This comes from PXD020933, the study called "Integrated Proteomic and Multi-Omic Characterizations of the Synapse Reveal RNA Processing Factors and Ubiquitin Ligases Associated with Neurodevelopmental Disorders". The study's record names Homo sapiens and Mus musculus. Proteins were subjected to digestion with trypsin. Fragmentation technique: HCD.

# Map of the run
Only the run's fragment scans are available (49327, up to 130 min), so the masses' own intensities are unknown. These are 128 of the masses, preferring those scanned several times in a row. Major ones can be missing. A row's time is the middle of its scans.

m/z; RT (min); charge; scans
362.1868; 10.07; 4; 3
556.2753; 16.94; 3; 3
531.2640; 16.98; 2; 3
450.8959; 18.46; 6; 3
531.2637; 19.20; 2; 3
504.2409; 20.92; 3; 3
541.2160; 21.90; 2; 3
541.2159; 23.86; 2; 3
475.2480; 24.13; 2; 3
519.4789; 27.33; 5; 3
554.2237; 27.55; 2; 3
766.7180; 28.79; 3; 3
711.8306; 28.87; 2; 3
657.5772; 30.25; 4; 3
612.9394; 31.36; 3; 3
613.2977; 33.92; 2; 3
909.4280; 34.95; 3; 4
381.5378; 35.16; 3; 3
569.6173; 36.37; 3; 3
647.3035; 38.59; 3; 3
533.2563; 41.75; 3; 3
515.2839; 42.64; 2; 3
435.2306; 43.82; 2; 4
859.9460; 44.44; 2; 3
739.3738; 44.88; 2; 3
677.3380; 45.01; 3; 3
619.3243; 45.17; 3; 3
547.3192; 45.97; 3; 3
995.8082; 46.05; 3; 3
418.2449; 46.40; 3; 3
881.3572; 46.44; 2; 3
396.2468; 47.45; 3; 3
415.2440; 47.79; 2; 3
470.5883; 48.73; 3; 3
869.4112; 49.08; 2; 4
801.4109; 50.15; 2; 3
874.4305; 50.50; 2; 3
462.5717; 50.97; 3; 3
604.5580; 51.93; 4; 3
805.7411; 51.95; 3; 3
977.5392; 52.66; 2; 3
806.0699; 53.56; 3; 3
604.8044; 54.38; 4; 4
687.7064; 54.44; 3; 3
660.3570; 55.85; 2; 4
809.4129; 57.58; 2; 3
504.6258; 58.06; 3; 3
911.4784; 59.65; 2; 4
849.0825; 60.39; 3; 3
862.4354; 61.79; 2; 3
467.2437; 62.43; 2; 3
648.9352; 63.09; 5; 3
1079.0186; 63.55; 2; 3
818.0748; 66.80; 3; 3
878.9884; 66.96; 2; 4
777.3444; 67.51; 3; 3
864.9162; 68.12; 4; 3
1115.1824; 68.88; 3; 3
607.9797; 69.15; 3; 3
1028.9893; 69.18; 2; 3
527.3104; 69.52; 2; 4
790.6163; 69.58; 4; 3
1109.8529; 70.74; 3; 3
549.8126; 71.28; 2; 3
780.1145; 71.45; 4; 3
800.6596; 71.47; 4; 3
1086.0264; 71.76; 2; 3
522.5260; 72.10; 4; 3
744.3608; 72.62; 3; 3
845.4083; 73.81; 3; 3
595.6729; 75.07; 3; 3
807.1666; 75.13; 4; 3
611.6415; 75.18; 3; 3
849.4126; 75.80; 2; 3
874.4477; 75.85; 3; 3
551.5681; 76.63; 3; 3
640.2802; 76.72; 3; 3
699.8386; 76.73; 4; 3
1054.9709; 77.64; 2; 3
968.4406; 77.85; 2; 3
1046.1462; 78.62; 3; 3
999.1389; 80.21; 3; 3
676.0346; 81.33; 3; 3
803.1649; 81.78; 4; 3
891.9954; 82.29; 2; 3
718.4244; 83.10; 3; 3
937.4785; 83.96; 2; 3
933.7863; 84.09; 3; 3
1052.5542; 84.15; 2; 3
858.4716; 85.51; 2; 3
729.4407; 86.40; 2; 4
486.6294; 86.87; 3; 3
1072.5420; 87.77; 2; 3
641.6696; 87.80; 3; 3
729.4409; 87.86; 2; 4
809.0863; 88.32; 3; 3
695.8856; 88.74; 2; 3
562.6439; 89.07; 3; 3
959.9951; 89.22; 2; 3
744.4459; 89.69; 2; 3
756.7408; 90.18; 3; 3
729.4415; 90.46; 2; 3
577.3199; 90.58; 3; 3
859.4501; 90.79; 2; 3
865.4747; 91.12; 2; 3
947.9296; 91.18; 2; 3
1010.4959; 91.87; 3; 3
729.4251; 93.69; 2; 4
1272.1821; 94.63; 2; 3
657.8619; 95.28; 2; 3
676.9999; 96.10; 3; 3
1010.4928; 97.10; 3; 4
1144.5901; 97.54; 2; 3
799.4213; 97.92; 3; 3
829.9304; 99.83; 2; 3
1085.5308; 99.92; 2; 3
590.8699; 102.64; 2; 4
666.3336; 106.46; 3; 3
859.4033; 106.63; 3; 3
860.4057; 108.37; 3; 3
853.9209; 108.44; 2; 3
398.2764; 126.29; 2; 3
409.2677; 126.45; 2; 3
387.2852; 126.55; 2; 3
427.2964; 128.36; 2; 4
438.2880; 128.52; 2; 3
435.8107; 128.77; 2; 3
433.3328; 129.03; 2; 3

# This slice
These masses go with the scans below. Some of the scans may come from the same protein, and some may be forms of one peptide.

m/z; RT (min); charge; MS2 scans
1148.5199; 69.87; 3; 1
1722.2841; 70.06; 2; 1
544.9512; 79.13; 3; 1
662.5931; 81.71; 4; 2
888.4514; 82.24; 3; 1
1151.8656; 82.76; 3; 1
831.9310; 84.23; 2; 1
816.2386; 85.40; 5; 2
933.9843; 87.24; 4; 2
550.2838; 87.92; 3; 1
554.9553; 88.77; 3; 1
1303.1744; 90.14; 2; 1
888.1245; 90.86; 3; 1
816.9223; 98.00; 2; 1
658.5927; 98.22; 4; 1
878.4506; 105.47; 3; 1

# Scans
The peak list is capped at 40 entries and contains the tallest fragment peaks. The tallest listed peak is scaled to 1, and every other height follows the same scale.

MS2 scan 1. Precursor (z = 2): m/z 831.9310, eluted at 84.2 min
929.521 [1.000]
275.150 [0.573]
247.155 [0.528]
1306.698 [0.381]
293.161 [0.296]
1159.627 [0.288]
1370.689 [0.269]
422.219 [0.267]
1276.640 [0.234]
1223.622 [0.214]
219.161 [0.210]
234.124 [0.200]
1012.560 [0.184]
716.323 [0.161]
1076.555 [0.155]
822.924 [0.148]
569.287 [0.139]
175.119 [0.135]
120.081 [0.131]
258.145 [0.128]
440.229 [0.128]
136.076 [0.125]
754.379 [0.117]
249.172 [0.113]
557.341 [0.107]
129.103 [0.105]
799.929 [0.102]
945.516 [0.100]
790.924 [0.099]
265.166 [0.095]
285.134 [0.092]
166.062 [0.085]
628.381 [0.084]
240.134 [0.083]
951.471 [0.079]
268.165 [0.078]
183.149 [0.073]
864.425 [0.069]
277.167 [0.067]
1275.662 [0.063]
Identified fragments:
  120.081 immonium F
  175.119 y1
  265.166 a2
  275.150 b2-H2O
  285.134 int. HF
  293.161 b2
  422.219 b3-H2O
  440.229 b3
  557.341 y5
  569.287 b4-H2O
  628.381 y6
  716.323 b5-H2O
  754.379 y13^2+
  799.929 precursor-CH4SO^2+
  822.924 precursor-H2O^2+
  929.521 y9
  1012.560 y10-CH4SO
  1076.555 y10
  1159.627 y11-CH4SO
  1223.622 y11
  1306.698 y12-CH4SO
  1370.689 y12
Rank 1: (ac)-LHFFM(ox)PGFAPLTAR - fairly confident, 85%; another sequence or form - doubtful, 15%

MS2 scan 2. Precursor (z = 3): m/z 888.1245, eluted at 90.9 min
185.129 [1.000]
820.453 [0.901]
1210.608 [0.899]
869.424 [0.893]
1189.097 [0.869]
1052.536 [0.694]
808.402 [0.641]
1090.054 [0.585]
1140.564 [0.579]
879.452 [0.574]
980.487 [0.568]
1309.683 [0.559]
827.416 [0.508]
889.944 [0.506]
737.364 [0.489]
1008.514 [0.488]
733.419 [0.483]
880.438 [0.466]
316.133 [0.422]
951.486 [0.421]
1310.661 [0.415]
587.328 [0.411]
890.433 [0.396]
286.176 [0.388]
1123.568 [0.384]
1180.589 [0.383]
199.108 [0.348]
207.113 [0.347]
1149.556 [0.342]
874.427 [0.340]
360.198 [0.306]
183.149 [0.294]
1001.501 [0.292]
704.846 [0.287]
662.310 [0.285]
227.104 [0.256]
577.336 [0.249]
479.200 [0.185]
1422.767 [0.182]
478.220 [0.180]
Identified fragments:
  185.129 b2
  199.108 int. TP
  286.176 b3
  577.336 y5
  733.419 y7
  820.453 y8
  951.486 y9
  1008.514 y19^2+
  1052.536 y10
  1090.054 y20^2+
  1123.568 y11
  1140.564 y21^2+
  1180.589 y22-NH3^2+
  1189.097 y22^2+
  1210.608 y12
  1309.683 y13
  1422.767 y14
Rank 1: LATPTYGDLNH(cam)LVSATMSGVTTSLR - leaning, 70%; another sequence or form - doubtful, 30%

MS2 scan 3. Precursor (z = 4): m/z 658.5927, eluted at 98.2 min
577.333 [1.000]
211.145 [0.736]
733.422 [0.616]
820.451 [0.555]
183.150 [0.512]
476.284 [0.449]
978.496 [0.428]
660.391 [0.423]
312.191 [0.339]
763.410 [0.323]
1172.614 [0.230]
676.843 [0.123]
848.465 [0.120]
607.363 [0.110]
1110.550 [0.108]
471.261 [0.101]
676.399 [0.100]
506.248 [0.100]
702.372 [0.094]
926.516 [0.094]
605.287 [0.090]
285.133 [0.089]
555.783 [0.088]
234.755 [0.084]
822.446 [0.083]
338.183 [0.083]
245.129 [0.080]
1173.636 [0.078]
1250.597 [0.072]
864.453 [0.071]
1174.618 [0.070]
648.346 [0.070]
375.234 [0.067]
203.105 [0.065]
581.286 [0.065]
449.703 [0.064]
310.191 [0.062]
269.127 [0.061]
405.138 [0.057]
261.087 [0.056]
Identified fragments:
  183.150 a2
  211.145 b2
  312.191 b3
  375.234 y3
  476.284 y4
  577.333 y5
  605.287 b11^2+
  676.399 y6
  702.372 b13-H2O^2+
  733.422 y7
  820.451 y8
  978.496 b19^2+
Rank 1: (+26)-LATPTYGDLNHLVSATMSGVTTSLR - tentative, 40%; another sequence or form - tentative, 60%

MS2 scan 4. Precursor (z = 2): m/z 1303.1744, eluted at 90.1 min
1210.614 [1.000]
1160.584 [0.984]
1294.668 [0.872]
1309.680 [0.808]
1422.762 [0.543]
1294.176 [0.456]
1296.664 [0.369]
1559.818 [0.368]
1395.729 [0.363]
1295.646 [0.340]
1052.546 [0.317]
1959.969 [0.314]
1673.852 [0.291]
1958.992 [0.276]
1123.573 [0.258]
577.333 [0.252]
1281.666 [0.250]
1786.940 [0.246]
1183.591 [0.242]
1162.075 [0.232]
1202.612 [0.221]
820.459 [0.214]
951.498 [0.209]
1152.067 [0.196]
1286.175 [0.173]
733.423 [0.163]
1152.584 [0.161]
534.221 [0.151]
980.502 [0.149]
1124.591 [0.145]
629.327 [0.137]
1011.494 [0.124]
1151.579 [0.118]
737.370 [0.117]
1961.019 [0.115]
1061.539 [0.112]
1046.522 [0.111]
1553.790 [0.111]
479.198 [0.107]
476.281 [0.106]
Identified fragments:
  476.281 y4
  534.221 int. PTYGD
  577.333 y5
  629.327 b6-H2O
  733.423 y7
  820.459 y8
  951.498 y9
  1046.522 b10
  1052.546 y10
  1061.539 y20^2+
  1123.573 y11
  1151.579 y22-H2O^2+
  1152.067 y22-NH3^2+
  1160.584 y22^2+
  1183.591 b11
  1202.612 y23-NH3^2+
  1210.614 y12
  1294.176 precursor-H2O^2+
  1294.668 precursor-NH3^2+
  1296.664 b12
  1309.680 y13
  1395.729 b13
  1422.762 y14
  1553.790 b15
  1559.818 y15
  1673.852 y16
  1786.940 y17
  1958.992 y19
Rank 1: LATPTYGDLNHLVSATMSGVTTSLR - confident, 99%

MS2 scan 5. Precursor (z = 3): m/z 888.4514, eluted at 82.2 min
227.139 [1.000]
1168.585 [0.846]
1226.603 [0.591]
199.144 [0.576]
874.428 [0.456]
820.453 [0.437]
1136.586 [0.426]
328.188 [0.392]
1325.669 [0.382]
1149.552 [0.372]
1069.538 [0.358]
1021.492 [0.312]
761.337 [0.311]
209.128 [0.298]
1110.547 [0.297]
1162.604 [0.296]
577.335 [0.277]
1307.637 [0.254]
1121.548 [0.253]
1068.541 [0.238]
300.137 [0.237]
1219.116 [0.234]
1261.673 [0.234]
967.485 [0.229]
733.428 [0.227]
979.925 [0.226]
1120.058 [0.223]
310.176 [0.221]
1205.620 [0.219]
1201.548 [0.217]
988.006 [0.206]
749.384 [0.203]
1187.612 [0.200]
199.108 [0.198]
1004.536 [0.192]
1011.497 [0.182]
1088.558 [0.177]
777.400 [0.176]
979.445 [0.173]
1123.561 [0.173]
Against scan 4, this peptide measures about 58.00 Da heavier. Shared peaks include that scan's y5, y7 and y8.
Identified fragments:
  199.108 int. TP
  199.144 a2
  209.128 b2-H2O
  227.139 b2
  310.176 b3-H2O
  328.188 b3
  577.335 y5
  733.428 y7
  820.453 y8
  967.485 y9
  988.006 y19^2+
  1004.536 y10-CH4SO
  1068.541 y10
  1069.538 y20^2+
  1120.058 y21^2+
  1121.548 y11-H2O
  1136.586 y22-CH4SO^2+
  1162.604 y12-CH4SO
  1168.585 y22^2+
  1219.116 y23^2+
  1226.603 y12
  1261.673 y13-CH4SO
  1325.669 y13
Rank 1: (ac)-LATPTYGDLNHLVSATM(ox)SGVTTSLR - fairly confident, 85%; another sequence or form - doubtful, 15%

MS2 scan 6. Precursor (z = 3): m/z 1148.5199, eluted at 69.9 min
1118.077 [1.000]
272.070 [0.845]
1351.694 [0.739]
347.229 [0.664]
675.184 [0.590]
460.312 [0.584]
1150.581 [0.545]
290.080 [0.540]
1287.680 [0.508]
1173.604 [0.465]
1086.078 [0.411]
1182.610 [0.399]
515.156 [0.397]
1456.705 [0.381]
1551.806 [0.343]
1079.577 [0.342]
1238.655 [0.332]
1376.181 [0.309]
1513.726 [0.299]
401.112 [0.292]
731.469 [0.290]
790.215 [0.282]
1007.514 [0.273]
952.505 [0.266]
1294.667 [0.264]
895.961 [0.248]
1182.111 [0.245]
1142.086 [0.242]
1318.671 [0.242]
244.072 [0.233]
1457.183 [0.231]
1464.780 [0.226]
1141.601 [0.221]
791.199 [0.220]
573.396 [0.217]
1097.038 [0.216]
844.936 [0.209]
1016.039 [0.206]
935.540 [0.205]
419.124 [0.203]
Identified fragments:
  272.070 b2-H2O
  290.080 b2
  347.229 y3
  401.112 b3-H2O
  419.124 b3
  460.312 y4
  515.156 b4-H2O
  573.396 y5
  675.184 b5-H2O
  731.469 y7
  790.215 b6-H2O
  791.199 b6-NH3
  844.936 y18^2+
  1007.514 y21-NH3^2+
  1016.039 y21^2+
  1079.577 y11
  1086.078 y23-CH4SO^2+
  1118.077 y23^2+
  1173.604 y24-NH3^2+
  1182.111 y24^2+
  1182.610 y24^2+ 13C
  1238.655 y25^2+
  1294.667 y14
  1318.671 y26^2+
  1351.694 y15
  1376.181 y27^2+
  1464.780 y16
  1551.806 y17
Rank 1: EC(cam)ENC(cam)DC(cam)LQGFQLTHSLGGGTGSGM(ox)GTLLISK - confident, 99%

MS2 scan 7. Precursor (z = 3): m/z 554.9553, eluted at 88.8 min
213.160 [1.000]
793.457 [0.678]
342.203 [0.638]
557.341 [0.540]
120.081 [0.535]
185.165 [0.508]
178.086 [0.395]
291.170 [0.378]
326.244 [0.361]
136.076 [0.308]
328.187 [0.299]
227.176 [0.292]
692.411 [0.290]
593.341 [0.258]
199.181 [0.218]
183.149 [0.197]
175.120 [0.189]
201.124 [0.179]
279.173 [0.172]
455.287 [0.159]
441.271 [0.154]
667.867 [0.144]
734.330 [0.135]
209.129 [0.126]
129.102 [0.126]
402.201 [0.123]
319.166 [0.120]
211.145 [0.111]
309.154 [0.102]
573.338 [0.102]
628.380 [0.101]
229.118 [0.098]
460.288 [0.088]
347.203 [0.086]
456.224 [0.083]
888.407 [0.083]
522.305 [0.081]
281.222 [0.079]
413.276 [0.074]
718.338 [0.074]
The same neutral mass as scan 1, in a different charge state, but 5 min later. The peaks in common include scan 1's y1, y5 and y6.
Identified fragments:
  120.081 immonium F
  175.120 y1
  279.173 y5^2+
  347.203 y3
  460.288 y4
  557.341 y5
  628.380 y6
  734.330 b5
  888.407 b7
Rank 1: (ac)-LHFFM(ox)PGFAPLTAR - leaning, 75%; another sequence or form - doubtful, 25%

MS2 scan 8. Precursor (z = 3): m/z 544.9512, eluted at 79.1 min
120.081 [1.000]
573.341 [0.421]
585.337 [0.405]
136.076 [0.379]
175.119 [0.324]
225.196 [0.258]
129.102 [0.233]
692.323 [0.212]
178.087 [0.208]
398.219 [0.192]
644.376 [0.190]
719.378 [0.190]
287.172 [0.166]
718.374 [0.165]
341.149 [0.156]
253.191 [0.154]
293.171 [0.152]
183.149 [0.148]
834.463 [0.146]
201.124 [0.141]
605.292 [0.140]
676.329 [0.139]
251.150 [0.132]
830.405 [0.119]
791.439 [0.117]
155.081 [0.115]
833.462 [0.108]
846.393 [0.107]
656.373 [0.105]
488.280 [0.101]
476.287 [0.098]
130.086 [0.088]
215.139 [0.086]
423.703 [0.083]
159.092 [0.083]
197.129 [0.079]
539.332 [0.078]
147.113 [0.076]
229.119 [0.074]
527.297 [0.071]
Identified fragments:
  120.081 immonium F
  175.119 y1
  251.150 b2
  293.171 y5^2+
  398.219 b3
  488.280 y4
  585.337 y5
  656.373 y6
  676.329 b5
  830.405 b7
Rank 1: LHFFMPGFAPLT(fo)AR - fairly confident, 85%; another sequence or form - doubtful, 15%

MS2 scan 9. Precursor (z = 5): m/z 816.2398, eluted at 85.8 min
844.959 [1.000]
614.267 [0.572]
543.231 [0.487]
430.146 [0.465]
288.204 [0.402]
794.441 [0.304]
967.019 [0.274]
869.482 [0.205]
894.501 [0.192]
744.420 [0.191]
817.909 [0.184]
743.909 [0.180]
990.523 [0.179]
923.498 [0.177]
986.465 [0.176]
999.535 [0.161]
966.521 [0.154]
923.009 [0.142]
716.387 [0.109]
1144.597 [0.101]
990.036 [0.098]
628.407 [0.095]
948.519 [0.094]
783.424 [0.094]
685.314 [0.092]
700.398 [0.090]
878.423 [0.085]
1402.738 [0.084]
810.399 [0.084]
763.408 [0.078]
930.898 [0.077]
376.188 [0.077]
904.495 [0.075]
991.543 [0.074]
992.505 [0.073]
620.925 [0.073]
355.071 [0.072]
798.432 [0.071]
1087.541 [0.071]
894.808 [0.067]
Identified fragments:
  288.204 y2
  628.407 b6
  700.398 y12^2+
  743.909 y13^2+
  763.408 b14^2+
  794.441 y14^2+
  844.959 y15^2+
  869.482 b16^2+
  894.501 y16^2+
  904.495 b17-NH3^2+
  923.009 y17^2+
  948.519 b18^2+
  966.521 y18^2+
  967.019 y18^2+ 13C
  990.036 b19-H2O^2+
  990.523 b19-NH3^2+
  1144.597 b22^2+
Rank 1: TLKLATPTYGDLNHLVSATM(ox)SGVTTSLRFPGQLNADLR with an M+2 precursor - fairly confident, 90%

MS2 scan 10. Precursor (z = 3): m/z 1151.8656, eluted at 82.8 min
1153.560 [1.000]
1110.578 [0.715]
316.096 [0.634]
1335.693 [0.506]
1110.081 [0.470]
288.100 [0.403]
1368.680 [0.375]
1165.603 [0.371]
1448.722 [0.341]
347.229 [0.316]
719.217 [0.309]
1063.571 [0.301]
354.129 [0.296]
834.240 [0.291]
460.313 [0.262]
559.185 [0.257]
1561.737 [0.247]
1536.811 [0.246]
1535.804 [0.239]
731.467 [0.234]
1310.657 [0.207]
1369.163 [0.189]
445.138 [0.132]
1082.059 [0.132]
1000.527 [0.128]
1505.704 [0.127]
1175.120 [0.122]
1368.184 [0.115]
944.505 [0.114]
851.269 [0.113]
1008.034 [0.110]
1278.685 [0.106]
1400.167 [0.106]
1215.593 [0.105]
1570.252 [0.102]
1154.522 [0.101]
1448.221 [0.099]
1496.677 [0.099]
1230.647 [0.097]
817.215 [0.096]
Identified fragments:
  288.100 a2
  316.096 b2
  347.229 y3
  445.138 b3
  460.313 y4
  559.185 b4
  719.217 b5
  731.467 y7
  817.215 b6-NH3
  834.240 b6
  1008.034 y21^2+
  1063.571 y11
  1110.081 y23^2+
  1110.578 y23^2+ 13C
  1165.603 y24-NH3^2+
  1230.647 y25^2+
  1278.685 y14
  1310.657 y26^2+
  1335.693 y15
  1368.184 y27^2+
  1496.677 y29-NH3^2+
  1535.804 y17
  1536.811 y17 13C
Rank 1: (+26)-EC(cam)ENC(cam)DC(cam)LQGFQLTHSLGGGTGSGMGTLLISK - tentative, 40%; another sequence or form - tentative, 60%

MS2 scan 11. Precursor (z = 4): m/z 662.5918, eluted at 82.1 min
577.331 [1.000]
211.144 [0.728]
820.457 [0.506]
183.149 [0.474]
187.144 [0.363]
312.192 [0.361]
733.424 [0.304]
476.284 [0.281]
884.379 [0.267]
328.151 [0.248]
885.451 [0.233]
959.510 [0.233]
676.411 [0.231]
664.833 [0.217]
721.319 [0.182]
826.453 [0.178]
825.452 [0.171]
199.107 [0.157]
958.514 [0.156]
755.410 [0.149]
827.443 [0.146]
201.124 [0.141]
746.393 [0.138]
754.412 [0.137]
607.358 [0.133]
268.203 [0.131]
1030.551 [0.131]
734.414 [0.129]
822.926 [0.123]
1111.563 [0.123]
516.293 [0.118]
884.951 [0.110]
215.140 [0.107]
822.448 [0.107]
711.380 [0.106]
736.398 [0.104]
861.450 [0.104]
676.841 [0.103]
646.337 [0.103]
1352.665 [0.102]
Identified fragments:
  183.149 a2
  199.107 int. TP
  201.124 int. VT
  211.144 b2
  312.192 b3
  476.284 y4
  577.331 y5
  676.411 y6
  711.380 b13^2+
  733.424 y7
  820.457 y8
  1111.563 y21-NH3^2+
Rank 1: (+26)-LATPTYGDLNHLVSATM(ox)SGVTTSLR - tentative, 40%; another sequence or form - tentative, 60%

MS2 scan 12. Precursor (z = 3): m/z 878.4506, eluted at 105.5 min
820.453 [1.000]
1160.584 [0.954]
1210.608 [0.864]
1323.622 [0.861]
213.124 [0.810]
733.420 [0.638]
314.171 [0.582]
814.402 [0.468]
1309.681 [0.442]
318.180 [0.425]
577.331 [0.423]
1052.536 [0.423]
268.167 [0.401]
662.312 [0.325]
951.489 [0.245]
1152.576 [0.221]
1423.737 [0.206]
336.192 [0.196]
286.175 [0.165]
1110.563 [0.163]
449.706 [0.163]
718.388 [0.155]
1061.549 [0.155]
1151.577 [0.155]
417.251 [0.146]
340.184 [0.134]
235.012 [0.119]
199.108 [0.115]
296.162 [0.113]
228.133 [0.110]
Identified fragments:
  199.108 int. TP
  213.124 b2
  228.133 int. LN
  286.175 a3
  296.162 b3-H2O
  314.171 b3
  577.331 y5
  733.420 y7
  820.453 y8
  951.489 y9
  1052.536 y10
  1151.577 y22-H2O^2+
  1160.584 y22^2+
  1210.608 y12
  1309.681 y13
  1423.737 b13
Rank 1: (fo)-LATPTYGDLNHLVSATMSGVTTSLR - tentative, 40%; another sequence or form - tentative, 60%

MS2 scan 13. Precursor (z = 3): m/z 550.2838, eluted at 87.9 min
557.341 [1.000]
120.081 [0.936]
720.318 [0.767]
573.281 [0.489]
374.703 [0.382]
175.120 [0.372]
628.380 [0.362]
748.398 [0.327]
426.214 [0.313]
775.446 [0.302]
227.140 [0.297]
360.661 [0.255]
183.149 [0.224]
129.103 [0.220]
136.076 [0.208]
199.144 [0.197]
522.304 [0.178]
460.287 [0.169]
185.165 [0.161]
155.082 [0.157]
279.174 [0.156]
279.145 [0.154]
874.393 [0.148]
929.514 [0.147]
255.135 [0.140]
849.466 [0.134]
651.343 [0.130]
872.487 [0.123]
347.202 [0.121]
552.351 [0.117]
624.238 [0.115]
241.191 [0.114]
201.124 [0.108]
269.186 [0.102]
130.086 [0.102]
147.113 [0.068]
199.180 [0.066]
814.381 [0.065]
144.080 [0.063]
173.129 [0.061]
Compared with scan 1, the neutral mass is about 14.02 Da lighter. Shared peaks include scan 1's y1, y5, y6 and y9. Shifted by that mass: that scan's b2 to 279.145, b3 to 426.214.
Identified fragments:
  120.081 immonium F
  155.082 int. PG
  175.120 y1
  279.145 b2
  279.174 y5^2+
  347.202 y3
  360.661 b5^2+
  426.214 b3
  460.287 y4
  557.341 y5
  573.281 b4
  628.380 y6
  720.318 b5
  775.446 y7
  874.393 b7
  929.514 y9
Rank 1: (fo)-LHFFM(ox)PGFAPLTAR - fairly confident, 90%

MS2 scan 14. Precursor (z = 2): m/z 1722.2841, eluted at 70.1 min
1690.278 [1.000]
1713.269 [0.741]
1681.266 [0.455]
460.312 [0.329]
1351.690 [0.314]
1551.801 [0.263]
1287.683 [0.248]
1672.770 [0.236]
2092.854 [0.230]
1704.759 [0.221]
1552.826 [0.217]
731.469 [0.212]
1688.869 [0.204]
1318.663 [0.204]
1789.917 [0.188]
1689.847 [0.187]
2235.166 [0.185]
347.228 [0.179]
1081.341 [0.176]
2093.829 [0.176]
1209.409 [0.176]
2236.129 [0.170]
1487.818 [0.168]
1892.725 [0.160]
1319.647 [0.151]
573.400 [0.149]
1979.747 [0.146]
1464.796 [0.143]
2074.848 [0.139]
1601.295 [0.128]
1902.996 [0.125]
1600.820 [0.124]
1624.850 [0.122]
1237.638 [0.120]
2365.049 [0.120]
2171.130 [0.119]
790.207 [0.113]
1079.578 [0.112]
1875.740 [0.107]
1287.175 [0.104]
The same neutral mass as scan 6, in a different charge state and at about the same time. Recurring here: scan 6's y4, y5, y7, y11, y15, y16, y17 and y26^2+.
Identified fragments:
  347.228 y3
  460.312 y4
  573.400 y5
  731.469 y7
  790.207 b6-H2O
  1079.578 y11
  1081.341 b8
  1209.409 b9
  1237.638 y13
  1318.663 y26^2+
  1351.690 y15
  1464.796 y16
  1487.818 y17-CH4SO
  1551.801 y17
  1688.869 y18
  1690.278 precursor-CH4SO^2+
  1713.269 precursor-H2O^2+
  1789.917 y19
  1875.740 b15-NH3
  1892.725 b15
  1902.996 y20
  1979.747 b16
  2074.848 b17-H2O
  2092.854 b17
  2235.166 y23
Rank 1: EC(cam)ENC(cam)DC(cam)LQGFQLTHSLGGGTGSGM(ox)GTLLISK - fairly confident, 90%

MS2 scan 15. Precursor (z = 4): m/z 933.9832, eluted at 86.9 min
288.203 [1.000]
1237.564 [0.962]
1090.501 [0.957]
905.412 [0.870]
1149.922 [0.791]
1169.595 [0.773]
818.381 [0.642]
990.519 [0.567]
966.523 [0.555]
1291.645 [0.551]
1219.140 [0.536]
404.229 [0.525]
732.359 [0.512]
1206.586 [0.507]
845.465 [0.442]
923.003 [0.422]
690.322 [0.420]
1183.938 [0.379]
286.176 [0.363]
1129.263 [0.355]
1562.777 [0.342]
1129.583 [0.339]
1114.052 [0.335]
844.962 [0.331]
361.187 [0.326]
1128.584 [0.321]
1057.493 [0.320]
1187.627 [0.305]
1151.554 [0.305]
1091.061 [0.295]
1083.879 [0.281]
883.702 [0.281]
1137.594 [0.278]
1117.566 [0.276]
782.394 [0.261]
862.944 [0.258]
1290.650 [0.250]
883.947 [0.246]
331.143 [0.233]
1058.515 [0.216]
Identified fragments:
  286.176 b3
  288.203 y2
  844.962 y15^2+
  845.465 y15^2+ 13C
  923.003 y17^2+
  966.523 y18^2+
  1083.879 y30^3+
  1117.566 y31^3+
  1137.594 y22-CH4SO^2+
  1149.922 y32^3+
  1169.595 y22^2+
  1219.140 y23^2+
Rank 1: LATPTYGDLNHLVSATM(ox)SGVTTSLRFPGQLNADLR - fairly confident, 90%

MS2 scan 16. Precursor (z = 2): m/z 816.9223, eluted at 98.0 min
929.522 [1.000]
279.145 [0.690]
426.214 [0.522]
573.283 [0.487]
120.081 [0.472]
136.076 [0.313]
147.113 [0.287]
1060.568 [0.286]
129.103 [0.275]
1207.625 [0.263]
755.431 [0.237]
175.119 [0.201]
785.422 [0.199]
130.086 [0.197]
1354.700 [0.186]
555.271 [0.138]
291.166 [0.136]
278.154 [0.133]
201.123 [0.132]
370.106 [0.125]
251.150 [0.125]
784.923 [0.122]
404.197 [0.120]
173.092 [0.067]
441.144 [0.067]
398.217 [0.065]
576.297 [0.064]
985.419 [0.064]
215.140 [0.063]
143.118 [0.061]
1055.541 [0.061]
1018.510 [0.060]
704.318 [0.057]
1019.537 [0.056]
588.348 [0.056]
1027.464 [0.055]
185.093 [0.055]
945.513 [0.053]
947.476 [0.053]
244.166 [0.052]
Identified fragments:
  120.081 immonium F
  173.092 int. TA
  175.119 y1
  215.140 int. LT
  251.150 a2
  279.145 b2
  398.217 a3
  426.214 b3
  555.271 b4-H2O
  573.283 b4
  704.318 b5
  929.522 y9
  1060.568 y10
  1207.625 y11
  1354.700 y12
Rank 1: (fo)-LHFFMPGFAPLTAR - tentative, 40%; another sequence or form - tentative, 60%

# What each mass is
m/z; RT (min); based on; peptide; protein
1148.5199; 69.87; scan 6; EC(cam)ENC(cam)DC(cam)LQGFQLTHSLGGGTGSGM(ox)GTLLISK; TUBB3
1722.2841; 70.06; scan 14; EC(cam)ENC(cam)DC(cam)LQGFQLTHSLGGGTGSGM(ox)GTLLISK; TUBB3
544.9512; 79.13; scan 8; LHFFMPGFAPLT(fo)AR; TUBB3 (or a close relative)
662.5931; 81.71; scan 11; (+26)-LATPTYGDLNHLVSATM(ox)SGVTTSLR (only a guess); TUBB3, if the peptide is right
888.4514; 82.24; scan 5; (ac)-LATPTYGDLNHLVSATM(ox)SGVTTSLR; TUBB3
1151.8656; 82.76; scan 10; (+26)-EC(cam)ENC(cam)DC(cam)LQGFQLTHSLGGGTGSGMGTLLISK (only a guess); TUBB3, if the peptide is right
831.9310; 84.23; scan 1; (ac)-LHFFM(ox)PGFAPLTAR; TUBB3 (or a close relative)
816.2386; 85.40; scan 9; TLKLATPTYGDLNHLVSATM(ox)SGVTTSLRFPGQLNADLR with an M+2 precursor; TUBB3
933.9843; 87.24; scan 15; LATPTYGDLNHLVSATM(ox)SGVTTSLRFPGQLNADLR; TUBB3
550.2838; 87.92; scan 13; (fo)-LHFFM(ox)PGFAPLTAR; TUBB3 (or a close relative)
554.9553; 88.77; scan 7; (ac)-LHFFM(ox)PGFAPLTAR (uncertain); TUBB3 (or a close relative), if the peptide is right
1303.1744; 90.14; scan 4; LATPTYGDLNHLVSATMSGVTTSLR; TUBB3
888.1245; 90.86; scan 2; LATPTYGDLNH(cam)LVSATMSGVTTSLR (uncertain); TUBB3, if the peptide is right
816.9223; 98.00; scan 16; (fo)-LHFFMPGFAPLTAR (only a guess); TUBB3 (or a close relative), if the peptide is right
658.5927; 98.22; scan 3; (+26)-LATPTYGDLNHLVSATMSGVTTSLR (only a guess); TUBB3, if the peptide is right
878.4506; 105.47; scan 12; (fo)-LATPTYGDLNHLVSATMSGVTTSLR (only a guess); TUBB3, if the peptide is right

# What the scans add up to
- Scans 1, 4, 5, 6, 8, 9, 13, 14 and 15: 5 peptides of Tubulin beta-3 chain (TUBB3, Q13509). These scans cover residues 123-154, 214-251 and 263-276 of its 450 residues. 1 of the peptides could also come from a close relative. Scans 2, 3, 7, 10, 11, 12 and 16 may belong here too.